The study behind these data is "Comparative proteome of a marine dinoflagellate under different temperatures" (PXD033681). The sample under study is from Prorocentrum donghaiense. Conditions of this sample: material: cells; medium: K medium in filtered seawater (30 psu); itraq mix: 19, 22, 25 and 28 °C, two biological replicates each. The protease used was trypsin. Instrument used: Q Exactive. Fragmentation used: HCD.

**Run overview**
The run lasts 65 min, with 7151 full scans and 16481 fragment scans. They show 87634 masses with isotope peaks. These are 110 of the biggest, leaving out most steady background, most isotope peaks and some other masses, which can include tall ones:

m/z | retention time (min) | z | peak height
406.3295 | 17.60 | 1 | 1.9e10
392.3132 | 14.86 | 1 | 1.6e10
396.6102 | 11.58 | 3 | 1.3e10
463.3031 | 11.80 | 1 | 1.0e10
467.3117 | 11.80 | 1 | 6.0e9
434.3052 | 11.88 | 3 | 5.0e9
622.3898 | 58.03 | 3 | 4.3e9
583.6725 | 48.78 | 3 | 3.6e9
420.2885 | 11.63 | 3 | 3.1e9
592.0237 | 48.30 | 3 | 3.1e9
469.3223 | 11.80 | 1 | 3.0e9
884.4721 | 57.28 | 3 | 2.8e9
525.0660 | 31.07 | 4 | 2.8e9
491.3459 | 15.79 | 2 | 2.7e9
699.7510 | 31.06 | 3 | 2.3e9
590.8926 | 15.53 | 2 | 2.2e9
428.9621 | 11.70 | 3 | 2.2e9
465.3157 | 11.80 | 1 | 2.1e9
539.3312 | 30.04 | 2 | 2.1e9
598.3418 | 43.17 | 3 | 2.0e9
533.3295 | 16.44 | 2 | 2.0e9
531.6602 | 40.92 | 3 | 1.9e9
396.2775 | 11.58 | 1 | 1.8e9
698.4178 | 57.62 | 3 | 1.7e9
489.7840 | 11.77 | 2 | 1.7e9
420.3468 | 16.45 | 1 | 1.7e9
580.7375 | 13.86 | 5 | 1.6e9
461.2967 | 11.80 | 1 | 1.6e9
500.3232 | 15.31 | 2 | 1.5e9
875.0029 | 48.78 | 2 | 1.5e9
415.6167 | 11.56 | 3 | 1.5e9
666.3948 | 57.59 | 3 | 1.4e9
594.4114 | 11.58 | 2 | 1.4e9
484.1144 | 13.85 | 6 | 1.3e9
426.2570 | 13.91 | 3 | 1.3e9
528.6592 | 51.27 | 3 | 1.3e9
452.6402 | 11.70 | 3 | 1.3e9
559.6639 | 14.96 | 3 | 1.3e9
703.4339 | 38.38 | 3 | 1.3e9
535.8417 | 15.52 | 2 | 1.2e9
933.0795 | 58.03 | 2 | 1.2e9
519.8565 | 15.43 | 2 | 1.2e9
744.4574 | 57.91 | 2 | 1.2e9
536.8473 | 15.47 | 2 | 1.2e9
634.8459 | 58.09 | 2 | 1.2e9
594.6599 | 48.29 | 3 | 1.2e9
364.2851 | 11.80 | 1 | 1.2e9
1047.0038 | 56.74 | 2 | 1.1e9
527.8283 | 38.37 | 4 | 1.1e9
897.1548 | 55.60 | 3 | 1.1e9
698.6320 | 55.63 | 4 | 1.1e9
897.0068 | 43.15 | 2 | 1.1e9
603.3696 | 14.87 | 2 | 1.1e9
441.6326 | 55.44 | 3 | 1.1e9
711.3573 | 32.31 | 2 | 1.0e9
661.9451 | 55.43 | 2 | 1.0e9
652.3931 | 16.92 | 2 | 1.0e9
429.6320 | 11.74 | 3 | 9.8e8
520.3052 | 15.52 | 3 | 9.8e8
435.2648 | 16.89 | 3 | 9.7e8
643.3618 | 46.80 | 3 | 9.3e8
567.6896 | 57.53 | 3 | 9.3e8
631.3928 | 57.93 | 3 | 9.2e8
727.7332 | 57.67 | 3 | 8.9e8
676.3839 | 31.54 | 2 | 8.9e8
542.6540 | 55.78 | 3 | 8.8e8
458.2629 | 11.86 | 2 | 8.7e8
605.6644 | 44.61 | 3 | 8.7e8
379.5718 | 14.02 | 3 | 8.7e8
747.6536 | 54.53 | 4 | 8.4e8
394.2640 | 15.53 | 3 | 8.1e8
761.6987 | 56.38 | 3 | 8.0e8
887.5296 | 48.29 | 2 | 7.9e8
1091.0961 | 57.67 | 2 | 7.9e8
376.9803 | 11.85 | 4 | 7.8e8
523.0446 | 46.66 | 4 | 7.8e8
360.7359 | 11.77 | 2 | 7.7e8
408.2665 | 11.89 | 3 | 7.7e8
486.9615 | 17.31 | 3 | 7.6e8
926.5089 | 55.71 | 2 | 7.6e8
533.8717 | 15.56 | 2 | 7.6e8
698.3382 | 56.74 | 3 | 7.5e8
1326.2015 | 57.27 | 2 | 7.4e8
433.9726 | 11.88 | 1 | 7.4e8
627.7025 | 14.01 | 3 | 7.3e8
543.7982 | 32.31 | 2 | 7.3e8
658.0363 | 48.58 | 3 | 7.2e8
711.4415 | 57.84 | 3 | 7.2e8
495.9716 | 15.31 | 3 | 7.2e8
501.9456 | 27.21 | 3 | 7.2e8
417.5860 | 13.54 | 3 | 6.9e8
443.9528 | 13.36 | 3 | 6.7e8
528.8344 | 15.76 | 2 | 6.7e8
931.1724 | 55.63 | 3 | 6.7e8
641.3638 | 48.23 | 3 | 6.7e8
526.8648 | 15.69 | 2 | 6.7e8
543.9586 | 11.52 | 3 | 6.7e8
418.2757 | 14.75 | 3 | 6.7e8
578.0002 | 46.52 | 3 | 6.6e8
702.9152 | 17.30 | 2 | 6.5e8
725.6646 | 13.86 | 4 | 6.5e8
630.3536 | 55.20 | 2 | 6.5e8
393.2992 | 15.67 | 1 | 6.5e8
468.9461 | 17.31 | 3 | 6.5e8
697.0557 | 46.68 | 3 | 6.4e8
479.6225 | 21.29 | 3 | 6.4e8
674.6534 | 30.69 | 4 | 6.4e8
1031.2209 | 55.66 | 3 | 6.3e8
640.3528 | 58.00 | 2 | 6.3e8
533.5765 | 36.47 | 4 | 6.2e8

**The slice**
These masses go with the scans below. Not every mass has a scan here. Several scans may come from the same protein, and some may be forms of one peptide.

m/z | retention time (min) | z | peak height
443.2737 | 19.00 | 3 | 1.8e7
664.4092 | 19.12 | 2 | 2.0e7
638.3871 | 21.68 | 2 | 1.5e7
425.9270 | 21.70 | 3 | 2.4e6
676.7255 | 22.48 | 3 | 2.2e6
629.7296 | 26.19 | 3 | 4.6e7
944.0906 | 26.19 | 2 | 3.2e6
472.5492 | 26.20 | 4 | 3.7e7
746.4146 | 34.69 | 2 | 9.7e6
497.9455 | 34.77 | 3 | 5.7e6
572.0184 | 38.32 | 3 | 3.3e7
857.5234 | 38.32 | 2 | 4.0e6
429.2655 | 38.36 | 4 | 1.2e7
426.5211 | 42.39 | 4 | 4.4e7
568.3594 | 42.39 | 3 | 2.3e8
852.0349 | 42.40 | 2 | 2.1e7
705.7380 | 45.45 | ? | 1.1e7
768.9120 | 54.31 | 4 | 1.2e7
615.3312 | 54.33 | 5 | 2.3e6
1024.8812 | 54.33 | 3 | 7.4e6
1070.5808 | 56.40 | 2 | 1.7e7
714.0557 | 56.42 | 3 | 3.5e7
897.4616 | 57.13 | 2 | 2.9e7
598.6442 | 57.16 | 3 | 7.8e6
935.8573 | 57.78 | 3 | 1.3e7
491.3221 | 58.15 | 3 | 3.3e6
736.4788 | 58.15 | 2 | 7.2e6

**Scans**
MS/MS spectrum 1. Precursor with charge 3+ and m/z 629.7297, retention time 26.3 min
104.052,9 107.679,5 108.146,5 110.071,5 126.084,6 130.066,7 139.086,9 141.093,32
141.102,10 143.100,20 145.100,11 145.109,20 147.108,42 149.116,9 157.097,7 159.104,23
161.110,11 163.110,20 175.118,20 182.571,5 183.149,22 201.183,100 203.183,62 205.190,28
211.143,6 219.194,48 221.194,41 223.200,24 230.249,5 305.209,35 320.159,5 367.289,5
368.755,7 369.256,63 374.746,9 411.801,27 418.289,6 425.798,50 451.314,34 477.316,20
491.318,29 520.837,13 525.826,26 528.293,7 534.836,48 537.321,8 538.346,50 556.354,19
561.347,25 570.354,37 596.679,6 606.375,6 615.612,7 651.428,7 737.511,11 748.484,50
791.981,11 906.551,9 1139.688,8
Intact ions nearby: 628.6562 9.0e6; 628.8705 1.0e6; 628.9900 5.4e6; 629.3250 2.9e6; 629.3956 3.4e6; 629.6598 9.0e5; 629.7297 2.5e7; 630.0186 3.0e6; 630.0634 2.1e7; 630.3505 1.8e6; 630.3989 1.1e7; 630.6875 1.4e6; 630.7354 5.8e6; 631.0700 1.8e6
Proposed sequence: (+304.21)-K(+304.21)LMSAPLSK(+304.21) [0.50]; alternatively (+304.21)-K(+304.21)IMSAPLSK(+304.21) [0.50]
Mass alone cannot separate the I and L versions.
Interpreted peaks (top candidate):
ion	m/z
b1++	369.256
b2++	425.798
y2+	538.346
y4+	748.484
b4++	534.836
b5++	570.354
cleaved tag	305.209
y1+	451.314
b3++	491.318
b4-H2O++	525.826
b5-H2O++	561.347
b1+	737.511
M immonium	104.052
y4++	374.746
y6+	906.551
b5+	1139.688
y3+	651.428

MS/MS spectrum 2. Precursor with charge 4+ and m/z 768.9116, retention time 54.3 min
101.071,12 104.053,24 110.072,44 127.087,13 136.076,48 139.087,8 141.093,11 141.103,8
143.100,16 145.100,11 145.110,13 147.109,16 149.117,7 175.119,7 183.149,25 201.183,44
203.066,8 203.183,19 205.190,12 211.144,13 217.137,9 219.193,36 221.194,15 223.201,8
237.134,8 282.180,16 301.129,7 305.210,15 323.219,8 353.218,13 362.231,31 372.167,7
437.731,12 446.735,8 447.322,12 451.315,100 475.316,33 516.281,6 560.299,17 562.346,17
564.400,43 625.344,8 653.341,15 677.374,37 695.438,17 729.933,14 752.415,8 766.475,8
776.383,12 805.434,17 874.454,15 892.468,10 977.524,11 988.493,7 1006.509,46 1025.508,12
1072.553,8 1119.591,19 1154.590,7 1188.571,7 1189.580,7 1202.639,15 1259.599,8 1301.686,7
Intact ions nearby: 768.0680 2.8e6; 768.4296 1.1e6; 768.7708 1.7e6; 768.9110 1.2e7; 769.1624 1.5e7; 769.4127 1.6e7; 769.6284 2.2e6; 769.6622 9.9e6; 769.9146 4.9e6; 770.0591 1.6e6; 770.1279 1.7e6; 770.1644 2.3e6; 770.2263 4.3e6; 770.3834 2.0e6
Proposed sequence: (+304.21)-GLSDQSNLPIAAYHVSGEYAMLK(+304.21) [0.99]
Interpreted peaks:
ion	m/z
y1+	451.315
Y immonium	136.076
b7+	1006.509
H immonium	110.072
y2+	564.400
b4+	677.374
b2+	475.316
b1+	362.231
internal-LP-CO	183.149
M immonium	104.053
b8+	1119.591
y3+	695.438
b5+	805.434
b3+	562.346
internal-PIA	282.180
internal-PIAAYH	653.341
b6-H2O+	874.454
cleaved tag	305.210
y8+	1202.639
internal-PIAA	353.218
internal-LP	211.144
a2+	447.322
Q immonium	101.071
y15++	977.524
b6+	892.468
b18++	1072.553
internal-HV	237.134
y4+	766.475
internal-SD	203.066
b7-H2O+	988.493
b20++	1189.580
internal-YH	301.129
internal-AYH	372.167
y9+	1301.686
internal-PIAAY	516.281

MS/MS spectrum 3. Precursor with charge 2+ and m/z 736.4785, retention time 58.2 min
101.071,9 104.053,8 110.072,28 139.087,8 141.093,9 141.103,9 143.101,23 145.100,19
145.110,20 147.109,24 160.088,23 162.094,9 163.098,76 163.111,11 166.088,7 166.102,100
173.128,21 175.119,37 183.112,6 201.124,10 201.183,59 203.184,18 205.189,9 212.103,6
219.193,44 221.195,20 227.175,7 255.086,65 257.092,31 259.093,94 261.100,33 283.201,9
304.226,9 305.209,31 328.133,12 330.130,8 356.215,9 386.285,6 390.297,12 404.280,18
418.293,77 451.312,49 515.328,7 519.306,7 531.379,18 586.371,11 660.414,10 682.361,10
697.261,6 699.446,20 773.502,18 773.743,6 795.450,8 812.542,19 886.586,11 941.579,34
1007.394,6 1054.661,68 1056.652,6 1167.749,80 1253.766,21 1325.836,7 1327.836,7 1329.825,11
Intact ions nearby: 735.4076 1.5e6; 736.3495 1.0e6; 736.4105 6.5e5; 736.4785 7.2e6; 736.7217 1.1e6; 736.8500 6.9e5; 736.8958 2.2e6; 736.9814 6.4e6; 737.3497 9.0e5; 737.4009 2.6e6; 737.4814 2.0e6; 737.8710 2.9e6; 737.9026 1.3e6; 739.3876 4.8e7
Proposed sequence: (+304.21)-ILELIAVGALR [0.99]
Interpreted peaks:
ion	m/z
b1+	418.293
y10+	1054.661
y1+	175.119
y9+	941.579
cleaved tag	305.209
y7+	699.446
y8+	812.542
b4+	773.502
b2+	531.379
a1+	390.297
y6+	586.371
b5+	886.586
b3+	660.414
internal-LEL	356.215
y5+	515.328

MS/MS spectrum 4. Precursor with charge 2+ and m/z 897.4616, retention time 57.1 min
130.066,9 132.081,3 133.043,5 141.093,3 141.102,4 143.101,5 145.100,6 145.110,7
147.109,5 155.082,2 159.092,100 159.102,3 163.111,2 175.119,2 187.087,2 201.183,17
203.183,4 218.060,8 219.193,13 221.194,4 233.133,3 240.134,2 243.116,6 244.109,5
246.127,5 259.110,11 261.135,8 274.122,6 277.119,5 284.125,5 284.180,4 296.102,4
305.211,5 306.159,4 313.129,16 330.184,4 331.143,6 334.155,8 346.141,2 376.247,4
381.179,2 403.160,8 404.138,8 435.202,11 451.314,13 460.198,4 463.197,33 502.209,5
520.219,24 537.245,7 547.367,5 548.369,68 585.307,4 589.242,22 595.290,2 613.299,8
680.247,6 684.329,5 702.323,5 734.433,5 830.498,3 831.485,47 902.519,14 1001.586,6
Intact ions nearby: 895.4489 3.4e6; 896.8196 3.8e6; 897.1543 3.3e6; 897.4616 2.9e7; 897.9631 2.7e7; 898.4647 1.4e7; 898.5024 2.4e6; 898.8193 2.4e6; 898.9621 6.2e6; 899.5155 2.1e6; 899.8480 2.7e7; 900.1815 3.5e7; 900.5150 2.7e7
Proposed sequence: (+42.01)-SFWGC(+57.02)IVAPGEPK(+304.21) [0.99]
Interpreted peaks:
ion	m/z
W immonium	159.092
y2+	548.369
y5+	831.485
b3+	463.197
b4+	520.219
y6+	902.519
y1+	451.314
a3+	435.202
b2-H2O+	259.110
internal-GC(+57.02)	218.060
internal-FW	334.155
internal-WGC(+57.02)	404.138
internal-C(+57.02)I	274.122
internal-GC(+57.02)I	331.143
b5+	680.247
y7+	1001.586
b2+	277.119
y4+	734.433
internal-WG	244.109
internal-C(+57.02)I-CO	246.127
cleaved tag	305.211
internal-PGE	284.125
b4-H2O+	502.209
C(cam) immonium	133.043
internal-FW-CO	306.159
internal-PG	155.082
internal-PGEP	381.179

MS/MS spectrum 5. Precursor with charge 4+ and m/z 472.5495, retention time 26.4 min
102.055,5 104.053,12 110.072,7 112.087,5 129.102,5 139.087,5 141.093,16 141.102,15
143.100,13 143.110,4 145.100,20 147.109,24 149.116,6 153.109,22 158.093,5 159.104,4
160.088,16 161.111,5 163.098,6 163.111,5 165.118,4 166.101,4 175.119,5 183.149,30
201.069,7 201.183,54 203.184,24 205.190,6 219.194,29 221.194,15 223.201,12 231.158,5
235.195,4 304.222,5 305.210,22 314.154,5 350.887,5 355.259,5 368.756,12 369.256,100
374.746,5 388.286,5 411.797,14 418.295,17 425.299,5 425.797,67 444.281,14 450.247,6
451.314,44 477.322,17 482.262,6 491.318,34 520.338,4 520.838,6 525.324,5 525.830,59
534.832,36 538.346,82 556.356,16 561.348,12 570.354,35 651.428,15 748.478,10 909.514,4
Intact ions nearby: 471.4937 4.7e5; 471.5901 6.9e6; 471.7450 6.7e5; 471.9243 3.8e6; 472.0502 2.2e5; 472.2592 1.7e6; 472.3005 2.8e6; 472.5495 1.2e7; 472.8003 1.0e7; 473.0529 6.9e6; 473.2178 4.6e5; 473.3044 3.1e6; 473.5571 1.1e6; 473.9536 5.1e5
Proposed sequence: (+304.21)-K(+304.21)LMSAPLSK(+304.21) [0.50]; alternatively (+304.21)-K(+304.21)IMSAPLSK(+304.21) [0.50]
Mass alone cannot separate the I and L versions.
Interpreted peaks (top candidate):
ion	m/z
b1++	369.256
y2+	538.346
b2++	425.797
b4-H2O++	525.830
y1+	451.314
b4++	534.832
b5++	570.354
b3++	491.318
cleaved tag	305.210
y3+	651.428
M immonium	104.053
b5-H2O++	561.348
y4+	748.478
y4++	374.746
y2-H2O+	520.338

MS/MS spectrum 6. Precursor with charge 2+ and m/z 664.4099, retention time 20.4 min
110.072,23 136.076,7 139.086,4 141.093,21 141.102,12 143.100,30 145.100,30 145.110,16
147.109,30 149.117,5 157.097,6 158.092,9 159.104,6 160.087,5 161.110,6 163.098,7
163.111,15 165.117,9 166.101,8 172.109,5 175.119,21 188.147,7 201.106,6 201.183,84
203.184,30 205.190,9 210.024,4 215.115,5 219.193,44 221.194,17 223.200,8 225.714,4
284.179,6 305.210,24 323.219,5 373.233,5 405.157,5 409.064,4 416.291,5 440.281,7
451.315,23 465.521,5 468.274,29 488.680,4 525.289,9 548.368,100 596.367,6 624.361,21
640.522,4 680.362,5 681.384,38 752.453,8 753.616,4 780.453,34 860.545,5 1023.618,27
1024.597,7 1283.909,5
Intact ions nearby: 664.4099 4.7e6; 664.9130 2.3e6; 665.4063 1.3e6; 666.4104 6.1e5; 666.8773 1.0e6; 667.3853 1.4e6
Proposed sequence: (+304.21)-YGVGVPK(+304.21) [0.99]
Interpreted peaks:
ion	m/z
y2+	548.368
b4+	681.384
b5+	780.453
b1+	468.274
cleaved tag	305.210
y1+	451.315
b3+	624.361
b2+	525.289
a5+	752.453
a1+	440.281
Y immonium	136.076
a3+	596.367
y6+	860.545

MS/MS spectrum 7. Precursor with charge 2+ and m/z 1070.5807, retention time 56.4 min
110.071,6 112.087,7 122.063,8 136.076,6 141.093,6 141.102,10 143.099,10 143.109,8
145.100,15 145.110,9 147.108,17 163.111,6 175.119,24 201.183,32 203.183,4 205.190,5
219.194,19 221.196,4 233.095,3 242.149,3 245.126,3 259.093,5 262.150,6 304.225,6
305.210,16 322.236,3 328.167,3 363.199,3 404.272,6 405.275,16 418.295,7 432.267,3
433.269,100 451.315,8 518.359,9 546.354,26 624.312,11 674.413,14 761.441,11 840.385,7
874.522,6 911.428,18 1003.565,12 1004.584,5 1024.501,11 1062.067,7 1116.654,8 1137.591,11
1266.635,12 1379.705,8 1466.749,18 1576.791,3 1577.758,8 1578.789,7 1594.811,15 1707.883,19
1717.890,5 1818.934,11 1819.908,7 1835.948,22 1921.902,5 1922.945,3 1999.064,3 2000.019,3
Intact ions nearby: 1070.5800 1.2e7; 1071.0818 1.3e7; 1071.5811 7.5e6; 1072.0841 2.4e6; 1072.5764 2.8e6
Proposed sequence: (+304.21)-QIQSIELIASENFTSR [0.75]; alternatively anything else [0.25]
Interpreted peaks:
ion	m/z
b1+	433.269
b2+	546.354
y1+	175.119
y15+	1707.883
y13+	1466.749
y8+	911.428
a1+	405.275
cleaved tag	305.210
y14+	1594.811
b3+	674.413
b6+	1003.565
y11+	1266.635
y9+	1024.501
y5+	624.312
y10+	1137.591
b4+	761.441
a2+	518.359
y14-NH3+	1577.758
y12+	1379.705
b7+	1116.654
y7+	840.385
precursor-NH3++	1062.067
R-NH3 immonium	112.087
b5+	874.522
y2+	262.150
y2-NH3+	245.126
internal-IQ	242.149
y3+	363.199
y14-H2O+	1576.791

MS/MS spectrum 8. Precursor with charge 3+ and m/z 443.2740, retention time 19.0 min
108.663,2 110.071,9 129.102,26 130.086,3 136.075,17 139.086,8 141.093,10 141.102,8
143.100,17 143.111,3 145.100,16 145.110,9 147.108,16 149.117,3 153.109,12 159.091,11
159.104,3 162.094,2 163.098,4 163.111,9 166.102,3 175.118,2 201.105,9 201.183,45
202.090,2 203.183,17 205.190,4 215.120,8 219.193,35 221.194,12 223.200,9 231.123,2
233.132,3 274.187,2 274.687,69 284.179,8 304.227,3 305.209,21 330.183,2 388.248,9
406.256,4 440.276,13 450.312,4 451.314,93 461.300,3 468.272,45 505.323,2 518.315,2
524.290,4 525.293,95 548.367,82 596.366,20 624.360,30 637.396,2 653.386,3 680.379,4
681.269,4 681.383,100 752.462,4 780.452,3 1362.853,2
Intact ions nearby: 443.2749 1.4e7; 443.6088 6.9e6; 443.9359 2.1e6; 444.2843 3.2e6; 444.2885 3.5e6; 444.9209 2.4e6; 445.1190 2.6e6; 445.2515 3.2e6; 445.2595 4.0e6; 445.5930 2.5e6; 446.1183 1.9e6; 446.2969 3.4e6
The same neutral mass as scan 6, at another charge. Recurring here: scan 6's b1+, b2+, b3+, b4+, b5+, y1+ and y2+.
Proposed sequence: (+304.21)-YGVGVPK(+304.21) [0.90]
Interpreted peaks:
ion	m/z
b4+	681.383
b2+	525.293
y1+	451.314
y2+	548.367
y2++	274.687
b1+	468.272
b3+	624.360
cleaved tag	305.209
a3+	596.366
Y immonium	136.075
a1+	440.276
b5+	780.452
a4+	653.386

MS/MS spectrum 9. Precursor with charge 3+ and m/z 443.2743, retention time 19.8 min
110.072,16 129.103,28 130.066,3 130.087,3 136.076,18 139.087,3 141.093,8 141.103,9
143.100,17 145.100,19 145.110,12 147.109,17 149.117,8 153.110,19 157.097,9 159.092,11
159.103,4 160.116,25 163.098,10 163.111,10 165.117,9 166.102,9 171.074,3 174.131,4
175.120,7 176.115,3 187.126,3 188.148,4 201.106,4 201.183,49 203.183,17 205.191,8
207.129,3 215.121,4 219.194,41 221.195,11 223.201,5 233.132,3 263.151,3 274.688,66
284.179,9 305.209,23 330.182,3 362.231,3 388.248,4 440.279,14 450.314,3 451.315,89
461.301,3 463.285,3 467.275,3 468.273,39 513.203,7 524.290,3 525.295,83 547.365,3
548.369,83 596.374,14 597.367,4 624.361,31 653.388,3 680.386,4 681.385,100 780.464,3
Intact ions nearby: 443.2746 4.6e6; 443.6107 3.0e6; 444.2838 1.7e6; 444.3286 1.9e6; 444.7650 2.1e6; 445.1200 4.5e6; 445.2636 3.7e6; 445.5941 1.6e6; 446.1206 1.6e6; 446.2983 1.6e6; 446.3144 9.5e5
Same precursor as scan 8. Shared peaks include scan 8's b1+, b2+, b3+, b4+, y1+, y2+ and y2++.
Proposed sequence: (+304.21)-YGVGVPK(+304.21) [0.90]
Interpreted peaks:
ion	m/z
b4+	681.385
y1+	451.315
b2+	525.295
y2+	548.369
y2++	274.688
b1+	468.273
b3+	624.361
internal-GV-CO	129.103
cleaved tag	305.209
Y immonium	136.076
a1+	440.279
a3+	596.374
internal-GV	157.097
a4+	653.388

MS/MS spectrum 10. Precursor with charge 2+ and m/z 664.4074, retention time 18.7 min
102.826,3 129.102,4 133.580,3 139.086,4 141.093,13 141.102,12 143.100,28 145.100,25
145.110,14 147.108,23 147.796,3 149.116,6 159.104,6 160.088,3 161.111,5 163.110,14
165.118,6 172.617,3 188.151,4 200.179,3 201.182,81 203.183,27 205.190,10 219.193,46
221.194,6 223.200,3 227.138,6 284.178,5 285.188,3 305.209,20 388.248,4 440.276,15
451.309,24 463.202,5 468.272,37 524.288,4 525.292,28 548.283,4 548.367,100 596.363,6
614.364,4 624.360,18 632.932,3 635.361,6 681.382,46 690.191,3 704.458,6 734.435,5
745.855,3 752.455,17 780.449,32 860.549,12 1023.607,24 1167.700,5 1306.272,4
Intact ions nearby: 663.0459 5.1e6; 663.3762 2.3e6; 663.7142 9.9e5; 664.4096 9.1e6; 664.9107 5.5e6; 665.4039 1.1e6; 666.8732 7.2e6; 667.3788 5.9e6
Same neutral mass as scan 8, in a different charge state and at about the same time. Shared peaks include scan 8's b1+, b2+, b3+, b4+, b5+, y1+ and y2+.
Proposed sequence: (+304.21)-YGVGVPK(+304.21) [0.90]
Interpreted peaks:
ion	m/z
y2+	548.367
b4+	681.382
b1+	468.272
b5+	780.449
b2+	525.292
y1+	451.309
cleaved tag	305.209
b3+	624.360
a5+	752.455
a1+	440.276
y6+	860.549
y4+	704.458
a3+	596.363

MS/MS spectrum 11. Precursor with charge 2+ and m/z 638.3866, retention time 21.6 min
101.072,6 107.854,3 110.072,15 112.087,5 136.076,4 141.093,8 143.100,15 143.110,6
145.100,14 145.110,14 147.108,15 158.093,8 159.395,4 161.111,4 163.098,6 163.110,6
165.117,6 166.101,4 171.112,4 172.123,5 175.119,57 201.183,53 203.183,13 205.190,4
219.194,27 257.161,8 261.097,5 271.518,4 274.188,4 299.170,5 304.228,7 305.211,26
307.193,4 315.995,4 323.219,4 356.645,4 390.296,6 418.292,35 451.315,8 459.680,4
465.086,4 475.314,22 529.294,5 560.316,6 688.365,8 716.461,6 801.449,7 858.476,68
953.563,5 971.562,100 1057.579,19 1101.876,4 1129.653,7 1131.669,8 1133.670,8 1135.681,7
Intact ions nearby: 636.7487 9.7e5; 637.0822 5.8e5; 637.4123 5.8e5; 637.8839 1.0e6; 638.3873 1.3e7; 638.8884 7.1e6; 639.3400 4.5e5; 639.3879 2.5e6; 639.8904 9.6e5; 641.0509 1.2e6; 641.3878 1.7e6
Proposed sequence: (+304.21)-LGLQASQVR [0.98]
Interpreted peaks:
ion	m/z
y8+	858.476
y1+	175.119
b1+	418.292
cleaved tag	305.211
b2+	475.314
y6+	688.365
y1-NH3+	158.093
y2-NH3+	257.161
y7+	801.449
b4+	716.461
a1+	390.296
Q immonium	101.072
y5+	560.316
internal-GLQ	299.170
R-NH3 immonium	112.087
y2+	274.188

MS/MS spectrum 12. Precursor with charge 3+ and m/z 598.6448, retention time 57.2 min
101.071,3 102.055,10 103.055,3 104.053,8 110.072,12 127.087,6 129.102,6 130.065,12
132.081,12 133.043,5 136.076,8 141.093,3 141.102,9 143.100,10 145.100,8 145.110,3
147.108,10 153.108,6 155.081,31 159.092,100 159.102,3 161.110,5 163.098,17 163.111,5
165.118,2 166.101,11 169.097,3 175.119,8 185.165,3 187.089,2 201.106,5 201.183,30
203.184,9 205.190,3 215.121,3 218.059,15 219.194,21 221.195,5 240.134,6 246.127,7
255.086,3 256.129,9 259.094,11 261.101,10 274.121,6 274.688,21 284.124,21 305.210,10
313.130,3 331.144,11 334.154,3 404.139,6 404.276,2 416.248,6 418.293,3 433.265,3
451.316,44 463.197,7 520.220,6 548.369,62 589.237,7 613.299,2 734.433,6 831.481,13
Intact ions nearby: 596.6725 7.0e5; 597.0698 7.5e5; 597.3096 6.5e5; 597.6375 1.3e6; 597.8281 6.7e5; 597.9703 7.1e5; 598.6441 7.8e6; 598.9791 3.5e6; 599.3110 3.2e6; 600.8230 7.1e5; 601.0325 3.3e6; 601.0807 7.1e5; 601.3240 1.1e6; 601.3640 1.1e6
The same neutral mass as scan 4, at another charge and at about the same time. Shared peaks include that scan's b3+, b4+, y1+, y2+, y4+ and y5+.
Proposed sequence: (+42.01)-SFWGC(+57.02)IVAPGEPK(+304.21) [0.95]
Interpreted peaks:
ion	m/z
W immonium	159.092
y2+	548.369
y1+	451.316
internal-PGE	284.124
y2++	274.688
y5+	831.481
internal-GC(+57.02)I	331.144
cleaved tag	305.210
a1+	102.055
b3+	463.197
y5++	416.248
y4+	734.433
internal-WGC(+57.02)	404.139
b4+	520.220
C(cam) immonium	133.043

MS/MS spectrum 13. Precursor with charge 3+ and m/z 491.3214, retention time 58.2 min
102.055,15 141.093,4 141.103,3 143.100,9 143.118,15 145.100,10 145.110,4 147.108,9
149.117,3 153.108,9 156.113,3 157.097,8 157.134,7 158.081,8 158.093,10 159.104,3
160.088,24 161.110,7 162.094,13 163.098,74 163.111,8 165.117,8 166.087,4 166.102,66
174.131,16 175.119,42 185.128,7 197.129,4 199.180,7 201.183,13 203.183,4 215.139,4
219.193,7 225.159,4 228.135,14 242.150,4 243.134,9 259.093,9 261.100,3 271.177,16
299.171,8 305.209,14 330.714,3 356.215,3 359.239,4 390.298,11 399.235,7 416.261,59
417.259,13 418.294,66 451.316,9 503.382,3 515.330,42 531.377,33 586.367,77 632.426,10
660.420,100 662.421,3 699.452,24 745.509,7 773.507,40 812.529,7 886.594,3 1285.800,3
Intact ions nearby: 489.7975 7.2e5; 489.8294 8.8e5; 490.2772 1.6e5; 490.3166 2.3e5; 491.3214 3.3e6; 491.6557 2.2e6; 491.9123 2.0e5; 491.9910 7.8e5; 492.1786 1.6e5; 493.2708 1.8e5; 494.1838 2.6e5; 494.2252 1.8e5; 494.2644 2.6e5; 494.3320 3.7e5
The same neutral mass as scan 3, at another charge and at about the same time. Shared peaks include scan 3's b3+, b4+, b5+, y1+, y5+, y6+, y7+ and y8+.
Proposed sequence: (+304.21)-ILELIAVGALR [0.99]
Interpreted peaks:
ion	m/z
b3+	660.420
y6+	586.367
b1+	418.294
y4+	416.261
y1+	175.119
y5+	515.330
b4+	773.507
b2+	531.377
y7+	699.452
y2-NH3+	271.177
E immonium	102.055
internal-AVG	228.135
a1+	390.298
a3+	632.426
y1-NH3+	158.093
internal-LE	243.134
internal-AVGA	299.171
internal-VG	157.097
y4-NH3+	399.235
internal-IA-CO	157.134
internal-IA	185.128
y8+	812.529
a4+	745.509
y3+	359.239
internal-LE-CO	215.139
internal-GAL	242.150
b5+	886.594
a2+	503.382
internal-LEL	356.215

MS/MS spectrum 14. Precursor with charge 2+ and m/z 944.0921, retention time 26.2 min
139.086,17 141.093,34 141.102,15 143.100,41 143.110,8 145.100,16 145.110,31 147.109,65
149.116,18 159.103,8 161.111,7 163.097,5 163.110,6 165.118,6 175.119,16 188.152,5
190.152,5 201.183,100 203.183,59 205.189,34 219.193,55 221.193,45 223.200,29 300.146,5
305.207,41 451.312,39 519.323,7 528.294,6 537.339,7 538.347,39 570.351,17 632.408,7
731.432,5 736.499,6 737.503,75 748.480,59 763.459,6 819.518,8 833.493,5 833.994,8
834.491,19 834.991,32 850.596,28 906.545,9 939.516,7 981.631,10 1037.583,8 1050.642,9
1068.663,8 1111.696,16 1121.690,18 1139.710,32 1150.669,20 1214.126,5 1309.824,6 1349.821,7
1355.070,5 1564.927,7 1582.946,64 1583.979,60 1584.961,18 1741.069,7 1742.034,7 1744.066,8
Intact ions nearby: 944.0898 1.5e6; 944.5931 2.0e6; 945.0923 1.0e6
Proposed sequence: (+304.21)-K(+304.21)LMSAPLSK(+304.21) [0.50]; alternatively (+304.21)-K(+304.21)IMSAPLSK(+304.21) [0.50]
Mass alone cannot separate the I and L versions.
Interpreted peaks (top candidate):
ion	m/z
b1+	737.503
y4+	748.480
cleaved tag	305.207
y2+	538.347
y1+	451.312
b5+	1139.710
b2+	850.596
y8+	1150.669
b5-H2O+	1121.690
b5++	570.351
a5+	1111.696
b3+	981.631
y6+	906.545
b4-H2O+	1050.642
b4+	1068.663
y5+	819.518
y7+	1037.583
b7+	1349.821

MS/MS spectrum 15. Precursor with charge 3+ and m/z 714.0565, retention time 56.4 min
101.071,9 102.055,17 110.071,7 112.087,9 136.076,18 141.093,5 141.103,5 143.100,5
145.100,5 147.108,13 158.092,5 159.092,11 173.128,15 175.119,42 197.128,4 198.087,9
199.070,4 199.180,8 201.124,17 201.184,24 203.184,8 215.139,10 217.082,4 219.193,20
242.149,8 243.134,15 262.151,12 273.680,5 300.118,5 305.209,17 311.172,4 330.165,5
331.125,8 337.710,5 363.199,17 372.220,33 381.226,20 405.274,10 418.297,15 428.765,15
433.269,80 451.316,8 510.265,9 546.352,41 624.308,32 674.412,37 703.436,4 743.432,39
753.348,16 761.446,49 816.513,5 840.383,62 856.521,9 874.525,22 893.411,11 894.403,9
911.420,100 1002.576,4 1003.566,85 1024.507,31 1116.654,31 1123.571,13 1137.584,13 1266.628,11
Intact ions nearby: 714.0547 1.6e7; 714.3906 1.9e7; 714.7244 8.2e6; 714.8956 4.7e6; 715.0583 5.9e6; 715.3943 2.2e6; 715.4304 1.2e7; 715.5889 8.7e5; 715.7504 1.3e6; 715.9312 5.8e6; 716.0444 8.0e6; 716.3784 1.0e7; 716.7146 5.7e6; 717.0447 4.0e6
Proposed sequence: (+304.21)-QIQSIELIASENFTSR [0.75]; alternatively anything else [0.25]
Interpreted peaks:
ion	m/z
y8+	911.420
b6+	1003.566
b1+	433.269
y7+	840.383
b4+	761.446
y1+	175.119
b2+	546.352
b4-H2O+	743.432
b3+	674.412
y5+	624.308
y9+	1024.507
b7+	1116.654
b5+	874.525
E immonium	102.055
y3+	363.199
cleaved tag	305.209
internal-SI	201.124
y6+	753.348
internal-IE	243.134
internal-SI-CO	173.128
y10+	1137.584
y2+	262.151
y11+	1266.628
y8-H2O+	893.411
a1+	405.274
internal-IE-CO	215.139
y4+	510.265
Q immonium	101.071
R-NH3 immonium	112.087
y8-NH3+	894.403
b5-H2O+	856.521
internal-SEN	331.125
internal-IQ	242.149
y1-NH3+	158.092
internal-SIE	330.165
internal-SE-H2O	199.070
internal-SE	217.082

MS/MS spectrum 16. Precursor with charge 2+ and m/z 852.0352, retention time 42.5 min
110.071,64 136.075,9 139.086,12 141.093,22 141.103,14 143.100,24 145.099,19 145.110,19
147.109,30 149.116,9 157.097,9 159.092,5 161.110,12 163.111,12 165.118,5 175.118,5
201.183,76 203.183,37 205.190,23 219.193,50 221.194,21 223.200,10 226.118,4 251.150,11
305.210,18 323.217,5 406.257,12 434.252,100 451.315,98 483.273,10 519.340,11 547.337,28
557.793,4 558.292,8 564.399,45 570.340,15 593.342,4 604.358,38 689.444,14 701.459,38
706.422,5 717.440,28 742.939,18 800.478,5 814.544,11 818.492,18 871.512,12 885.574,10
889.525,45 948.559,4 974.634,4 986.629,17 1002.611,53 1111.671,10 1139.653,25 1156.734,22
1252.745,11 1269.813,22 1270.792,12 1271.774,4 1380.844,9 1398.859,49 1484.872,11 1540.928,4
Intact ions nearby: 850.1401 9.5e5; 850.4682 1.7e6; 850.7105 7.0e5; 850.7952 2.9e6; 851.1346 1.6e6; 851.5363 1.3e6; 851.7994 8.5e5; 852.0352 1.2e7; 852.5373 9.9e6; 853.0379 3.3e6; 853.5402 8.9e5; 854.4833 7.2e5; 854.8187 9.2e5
Proposed sequence: (+304.21)-ELGITALHIK(+304.21) [0.99]
Interpreted peaks:
ion	m/z
b1+	434.252
y1+	451.315
H immonium	110.071
b7+	1002.611
y2+	564.399
b6+	889.525
b3+	604.358
y3+	701.459
b2+	547.337
b4+	717.440
b8+	1139.653
y8+	1156.734
y9+	1269.813
b5+	818.492
cleaved tag	305.210
y6+	986.629
b8++	570.340
a4+	689.444
a1+	406.257
b6-H2O+	871.512
internal-LH	251.150
y4+	814.544
a2+	519.340
b9+	1252.745
y5+	885.574
a8+	1111.671
b5-H2O+	800.478

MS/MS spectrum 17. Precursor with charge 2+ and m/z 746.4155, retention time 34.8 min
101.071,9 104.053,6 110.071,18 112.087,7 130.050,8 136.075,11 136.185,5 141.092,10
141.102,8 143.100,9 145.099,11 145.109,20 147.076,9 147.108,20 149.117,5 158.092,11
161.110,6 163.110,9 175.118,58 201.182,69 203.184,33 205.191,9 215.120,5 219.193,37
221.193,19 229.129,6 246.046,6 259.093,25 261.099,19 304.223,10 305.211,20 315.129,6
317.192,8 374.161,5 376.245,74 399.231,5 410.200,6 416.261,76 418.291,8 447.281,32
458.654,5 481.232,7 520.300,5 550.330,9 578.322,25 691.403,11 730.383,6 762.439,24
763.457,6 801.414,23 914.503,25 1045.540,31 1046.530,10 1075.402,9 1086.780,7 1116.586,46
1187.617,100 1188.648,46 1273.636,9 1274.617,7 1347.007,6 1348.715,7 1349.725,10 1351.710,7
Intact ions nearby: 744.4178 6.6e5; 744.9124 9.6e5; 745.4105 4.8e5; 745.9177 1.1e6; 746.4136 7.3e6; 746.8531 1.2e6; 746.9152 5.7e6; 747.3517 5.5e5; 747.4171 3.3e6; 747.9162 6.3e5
Proposed sequence: (+304.21)-AAMLAAQDVAAR [0.99]
Interpreted peaks:
ion	m/z
y4+	416.261
b1+	376.245
y1+	175.118
y11+	1116.586
b2+	447.281
y10+	1045.540
b3+	578.322
y9+	914.503
b5+	762.439
y8+	801.414
cleaved tag	305.211
y1-NH3+	158.092
b4+	691.403
a3+	550.330
Q immonium	101.071
y3+	317.192
R-NH3 immonium	112.087
internal-AQD	315.129
y7+	730.383
y2-NH3+	229.129
M immonium	104.053
y4-NH3+	399.231

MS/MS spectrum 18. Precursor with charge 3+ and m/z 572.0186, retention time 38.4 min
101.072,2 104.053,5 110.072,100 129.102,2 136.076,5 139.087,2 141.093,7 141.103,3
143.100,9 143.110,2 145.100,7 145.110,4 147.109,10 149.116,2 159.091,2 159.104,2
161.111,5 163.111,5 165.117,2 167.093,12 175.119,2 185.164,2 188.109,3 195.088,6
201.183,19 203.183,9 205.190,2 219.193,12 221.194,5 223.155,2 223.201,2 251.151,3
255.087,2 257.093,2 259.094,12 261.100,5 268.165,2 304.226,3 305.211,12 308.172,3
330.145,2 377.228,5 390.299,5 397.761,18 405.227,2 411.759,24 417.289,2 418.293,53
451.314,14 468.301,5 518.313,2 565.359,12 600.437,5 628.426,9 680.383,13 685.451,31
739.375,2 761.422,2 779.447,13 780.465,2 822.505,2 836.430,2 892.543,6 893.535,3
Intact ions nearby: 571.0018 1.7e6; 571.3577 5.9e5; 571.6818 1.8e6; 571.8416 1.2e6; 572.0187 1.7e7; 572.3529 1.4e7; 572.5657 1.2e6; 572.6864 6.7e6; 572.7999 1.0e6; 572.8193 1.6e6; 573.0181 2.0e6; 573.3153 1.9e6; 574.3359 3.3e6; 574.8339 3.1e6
Proposed sequence: (+304.21)-LPLGHLVDNK(+304.21) [0.99]
Interpreted peaks:
ion	m/z
H immonium	110.072
b1+	418.293
b4+	685.451
b5++	411.759
y1+	451.314
y3+	680.383
y4+	779.447
y2+	565.359
cleaved tag	305.211
internal-GH-CO	167.093
b3+	628.426
internal-GH	195.088
y5+	892.543
b6++	468.301
a3+	600.437
a1+	390.299
internal-LGH	308.172
internal-PLG	268.165
b5+	822.505

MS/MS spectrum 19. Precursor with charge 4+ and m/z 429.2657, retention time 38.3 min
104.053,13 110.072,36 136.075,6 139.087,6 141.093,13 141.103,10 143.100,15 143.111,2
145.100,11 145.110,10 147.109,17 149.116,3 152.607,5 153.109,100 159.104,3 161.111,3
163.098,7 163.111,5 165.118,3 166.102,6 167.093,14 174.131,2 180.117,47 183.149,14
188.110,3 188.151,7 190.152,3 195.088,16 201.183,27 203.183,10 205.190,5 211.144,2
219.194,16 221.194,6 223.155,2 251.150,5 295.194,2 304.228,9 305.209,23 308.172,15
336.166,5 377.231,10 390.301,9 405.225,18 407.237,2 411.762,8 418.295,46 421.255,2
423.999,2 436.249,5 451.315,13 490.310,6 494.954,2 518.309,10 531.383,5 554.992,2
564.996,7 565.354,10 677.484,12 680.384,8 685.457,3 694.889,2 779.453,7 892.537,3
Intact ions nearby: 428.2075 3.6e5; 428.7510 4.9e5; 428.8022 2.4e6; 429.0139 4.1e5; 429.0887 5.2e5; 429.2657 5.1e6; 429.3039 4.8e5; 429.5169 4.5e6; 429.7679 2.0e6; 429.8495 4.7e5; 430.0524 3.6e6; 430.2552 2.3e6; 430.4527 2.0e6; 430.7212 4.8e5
The same neutral mass as scan 18, in a different charge state and at about the same time. Shared peaks include scan 18's b1+, b4+, b5++, y1+, y2+, y3+, y4+ and y5+.
Proposed sequence: (+304.21)-LPLGHLVDNK(+304.21) [0.99]
Interpreted peaks:
ion	m/z
b1+	418.295
H immonium	110.072
cleaved tag	305.209
internal-PLGH	405.225
internal-LGH	308.172
y1+	451.315
y2+	565.354
internal-PLGHL	518.309
a1+	390.301
b5++	411.762
y3+	680.384
y4+	779.453
y5+	892.537
b4+	685.457
internal-LGHL	421.255
internal-GHLV	407.237

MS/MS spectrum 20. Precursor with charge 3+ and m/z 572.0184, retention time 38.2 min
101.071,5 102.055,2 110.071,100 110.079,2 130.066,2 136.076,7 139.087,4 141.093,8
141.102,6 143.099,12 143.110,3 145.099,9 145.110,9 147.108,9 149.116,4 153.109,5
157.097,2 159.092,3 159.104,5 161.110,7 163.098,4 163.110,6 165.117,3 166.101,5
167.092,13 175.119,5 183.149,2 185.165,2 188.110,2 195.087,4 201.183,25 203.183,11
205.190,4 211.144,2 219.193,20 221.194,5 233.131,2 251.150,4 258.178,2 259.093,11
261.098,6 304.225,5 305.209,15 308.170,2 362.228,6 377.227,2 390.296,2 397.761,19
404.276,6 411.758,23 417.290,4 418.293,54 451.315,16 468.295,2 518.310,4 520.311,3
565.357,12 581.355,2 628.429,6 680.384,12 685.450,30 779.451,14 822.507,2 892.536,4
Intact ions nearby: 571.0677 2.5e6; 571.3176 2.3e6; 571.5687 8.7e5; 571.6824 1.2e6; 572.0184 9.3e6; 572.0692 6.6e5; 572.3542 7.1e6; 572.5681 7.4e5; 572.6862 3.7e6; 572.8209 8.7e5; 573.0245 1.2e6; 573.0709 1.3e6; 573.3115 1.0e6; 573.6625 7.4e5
The same neutral mass as scan 19, in a different charge state and at about the same time. The peaks in common include that scan's b1+, b4+, b5++, y1+, y2+, y3+, y4+ and y5+.
Proposed sequence: (+304.21)-LPLGHLVDNK(+304.21) [0.99]
Interpreted peaks:
ion	m/z
H immonium	110.071
b1+	418.293
b4+	685.450
b5++	411.758
y1+	451.315
cleaved tag	305.209
y4+	779.451
internal-GH-CO	167.092
y3+	680.384
y2+	565.357
b3+	628.429
internal-GH	195.087
internal-HL	251.150
y5+	892.536
internal-PL-CO	183.149
a1+	390.296
b5+	822.507
internal-LGH	308.170
b6++	468.295
internal-PL	211.144

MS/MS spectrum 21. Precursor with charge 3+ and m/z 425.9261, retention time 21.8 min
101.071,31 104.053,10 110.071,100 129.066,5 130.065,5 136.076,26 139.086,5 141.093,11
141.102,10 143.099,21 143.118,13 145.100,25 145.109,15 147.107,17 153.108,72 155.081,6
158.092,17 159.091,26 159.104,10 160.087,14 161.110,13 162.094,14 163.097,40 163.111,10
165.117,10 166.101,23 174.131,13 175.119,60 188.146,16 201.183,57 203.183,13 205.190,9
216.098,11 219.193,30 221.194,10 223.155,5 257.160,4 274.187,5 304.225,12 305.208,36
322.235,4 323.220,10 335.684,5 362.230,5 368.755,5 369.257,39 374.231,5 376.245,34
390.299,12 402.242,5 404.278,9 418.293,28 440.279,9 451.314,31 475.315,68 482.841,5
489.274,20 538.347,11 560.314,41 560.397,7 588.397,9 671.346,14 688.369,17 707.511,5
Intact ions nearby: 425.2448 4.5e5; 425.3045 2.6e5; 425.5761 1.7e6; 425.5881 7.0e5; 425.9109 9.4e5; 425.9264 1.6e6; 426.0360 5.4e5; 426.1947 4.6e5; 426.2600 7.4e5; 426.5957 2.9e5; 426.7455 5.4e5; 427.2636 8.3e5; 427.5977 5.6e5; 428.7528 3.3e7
Same neutral mass as scan 11, at another charge and at about the same time. Shared peaks include scan 11's b1+, b2+, y1+, y2+, y5+ and y6+.
Proposed sequence: (+304.21)-LGLQASQVR [0.99]
Interpreted peaks:
ion	m/z
b2+	475.315
y1+	175.119
y5+	560.314
cleaved tag	305.208
Q immonium	101.071
b1+	418.293
y4+	489.274
y1-NH3+	158.092
y6+	688.369
y6-NH3+	671.346
a1+	390.299
b3+	588.397
a3+	560.397
y2+	274.187
y6-H2O++	335.684
y3+	402.242
y2-NH3+	257.160

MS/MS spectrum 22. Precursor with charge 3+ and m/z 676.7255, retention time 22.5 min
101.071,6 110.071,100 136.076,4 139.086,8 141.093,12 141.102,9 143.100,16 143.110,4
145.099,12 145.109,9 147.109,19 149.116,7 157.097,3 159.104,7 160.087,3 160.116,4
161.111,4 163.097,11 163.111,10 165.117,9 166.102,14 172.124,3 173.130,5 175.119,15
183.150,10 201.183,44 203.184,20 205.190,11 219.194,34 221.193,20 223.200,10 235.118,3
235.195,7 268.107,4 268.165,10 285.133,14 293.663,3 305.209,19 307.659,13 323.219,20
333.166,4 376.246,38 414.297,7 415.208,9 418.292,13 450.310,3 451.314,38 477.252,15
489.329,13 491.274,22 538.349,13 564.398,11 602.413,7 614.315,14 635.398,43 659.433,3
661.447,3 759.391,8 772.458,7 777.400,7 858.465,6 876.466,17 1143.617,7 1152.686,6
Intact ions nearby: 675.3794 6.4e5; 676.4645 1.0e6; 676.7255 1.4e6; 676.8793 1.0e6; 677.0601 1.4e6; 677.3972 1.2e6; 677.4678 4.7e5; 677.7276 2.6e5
Proposed sequence: (+304.21)-AN(+0.98)GQTVPIGIHPSK(+304.21) [0.99]
Interpreted peaks:
ion	m/z
H immonium	110.071
y3+	635.398
b1+	376.246
y1+	451.314
b2+	491.274
cleaved tag	305.209
b6+	876.466
y2+	538.349
internal-PIG	268.165
b5-H2O+	759.391
y4+	772.458
b5+	777.400
b9+	1143.617
Q immonium	101.071
y8+	1152.686
b6-H2O+	858.465

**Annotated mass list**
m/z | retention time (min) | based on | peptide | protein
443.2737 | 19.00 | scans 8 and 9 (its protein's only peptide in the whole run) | (+304.21)-YGVGVPK(+304.21) | Succinate--CoA ligase [ADP-forming] subunit beta, mitochondrial (A0ABN9VWU7) (rests on one peptide)
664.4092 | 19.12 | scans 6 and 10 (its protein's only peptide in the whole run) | (+304.21)-YGVGVPK(+304.21) | Succinate--CoA ligase [ADP-forming] subunit beta, mitochondrial (A0ABN9VWU7) (rests on one peptide)
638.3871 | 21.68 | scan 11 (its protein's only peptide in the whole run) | (+304.21)-LGLQASQVR | Ubiquitin-like domain-containing protein (A0ABN9TGX2) (rests on one peptide)
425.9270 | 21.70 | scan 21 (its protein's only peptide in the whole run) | (+304.21)-LGLQASQVR | Ubiquitin-like domain-containing protein (A0ABN9TGX2) (rests on one peptide)
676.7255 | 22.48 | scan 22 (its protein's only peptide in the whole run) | (+304.21)-AN(+0.98)GQTVPIGIHPSK(+304.21) | KOW domain-containing protein (A0ABN9QAJ1) (rests on one peptide)
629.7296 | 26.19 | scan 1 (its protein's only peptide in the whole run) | (+304.21)-K(+304.21)LMSAPLSK(+304.21) (I or L uncertain) | KOW domain-containing protein (A0ABN9QAJ1) (rests on one peptide)
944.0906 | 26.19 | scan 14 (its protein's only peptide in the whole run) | (+304.21)-K(+304.21)LMSAPLSK(+304.21) (I or L uncertain) | KOW domain-containing protein (A0ABN9QAJ1) (rests on one peptide)
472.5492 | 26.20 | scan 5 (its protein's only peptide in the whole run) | (+304.21)-K(+304.21)LMSAPLSK(+304.21) (I or L uncertain) | KOW domain-containing protein (A0ABN9QAJ1) (rests on one peptide)
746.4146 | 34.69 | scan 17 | (+304.21)-AAMLAAQDVAAR | 40S ribosomal protein S14 (A0ABN9UY98)
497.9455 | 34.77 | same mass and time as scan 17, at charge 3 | (+304.21)-AAMLAAQDVAAR | 40S ribosomal protein S14 (A0ABN9UY98)
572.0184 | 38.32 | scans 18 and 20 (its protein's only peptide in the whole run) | (+304.21)-LPLGHLVDNK(+304.21) | Serine/threonine-protein phosphatase (A0ABN9WG58) (rests on one peptide)
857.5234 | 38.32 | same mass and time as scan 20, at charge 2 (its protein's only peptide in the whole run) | (+304.21)-LPLGHLVDNK(+304.21) | Serine/threonine-protein phosphatase (A0ABN9WG58) (rests on one peptide)
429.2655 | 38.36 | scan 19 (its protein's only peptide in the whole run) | (+304.21)-LPLGHLVDNK(+304.21) | Serine/threonine-protein phosphatase (A0ABN9WG58) (rests on one peptide)
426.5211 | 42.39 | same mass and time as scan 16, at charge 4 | (+304.21)-ELGITALHIK(+304.21) | 40S ribosomal protein S14 (A0ABN9UY98)
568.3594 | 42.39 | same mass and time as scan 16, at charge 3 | (+304.21)-ELGITALHIK(+304.21) | 40S ribosomal protein S14 (A0ABN9UY98)
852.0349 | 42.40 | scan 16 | (+304.21)-ELGITALHIK(+304.21) | 40S ribosomal protein S14 (A0ABN9UY98)
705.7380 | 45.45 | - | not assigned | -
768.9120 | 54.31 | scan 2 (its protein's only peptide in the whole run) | (+304.21)-GLSDQSNLPIAAYHVSGEYAMLK(+304.21) | Delta-aminolevulinic acid dehydratase (A0ABN9X1D5) (rests on one peptide)
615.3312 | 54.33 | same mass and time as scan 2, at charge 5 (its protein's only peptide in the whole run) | (+304.21)-GLSDQSNLPIAAYHVSGEYAMLK(+304.21) | Delta-aminolevulinic acid dehydratase (A0ABN9X1D5) (rests on one peptide)
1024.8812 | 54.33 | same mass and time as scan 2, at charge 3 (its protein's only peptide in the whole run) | (+304.21)-GLSDQSNLPIAAYHVSGEYAMLK(+304.21) | Delta-aminolevulinic acid dehydratase (A0ABN9X1D5) (rests on one peptide)
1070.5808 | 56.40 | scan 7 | (+304.21)-QIQSIELIASENFTSR (uncertain) | -
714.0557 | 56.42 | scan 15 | (+304.21)-QIQSIELIASENFTSR (uncertain) | -
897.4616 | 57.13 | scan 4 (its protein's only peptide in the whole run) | (+42.01)-SFWGC(+57.02)IVAPGEPK(+304.21) | Nucleoplasmin-like domain-containing protein (A0ABN9UBW2) (rests on one peptide)
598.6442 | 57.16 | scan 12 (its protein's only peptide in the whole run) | (+42.01)-SFWGC(+57.02)IVAPGEPK(+304.21) | Nucleoplasmin-like domain-containing protein (A0ABN9UBW2) (rests on one peptide)
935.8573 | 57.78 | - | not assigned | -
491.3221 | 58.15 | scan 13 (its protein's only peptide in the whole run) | (+304.21)-ILELIAVGALR | Lon N-terminal domain-containing protein (A0ABN9QHZ2) (rests on one peptide)
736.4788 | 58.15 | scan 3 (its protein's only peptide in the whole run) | (+304.21)-ILELIAVGALR | Lon N-terminal domain-containing protein (A0ABN9QHZ2) (rests on one peptide)

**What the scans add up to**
- Scans 1, 5, 14 and 22: 2 peptides of KOW domain-containing protein (PCOR1329_LOCUS10245, A0ABN9QAJ1, Prorocentrum cordatum). These scans cover residues 332-340 and 393-406 of its 442 residues.
- Scans 16 and 17: 2 peptides of 40S ribosomal protein S14 (PCOR1329_LOCUS52724, A0ABN9UY98, Prorocentrum cordatum). These scans cover residues 71-82 and 85-94 of its 149 residues.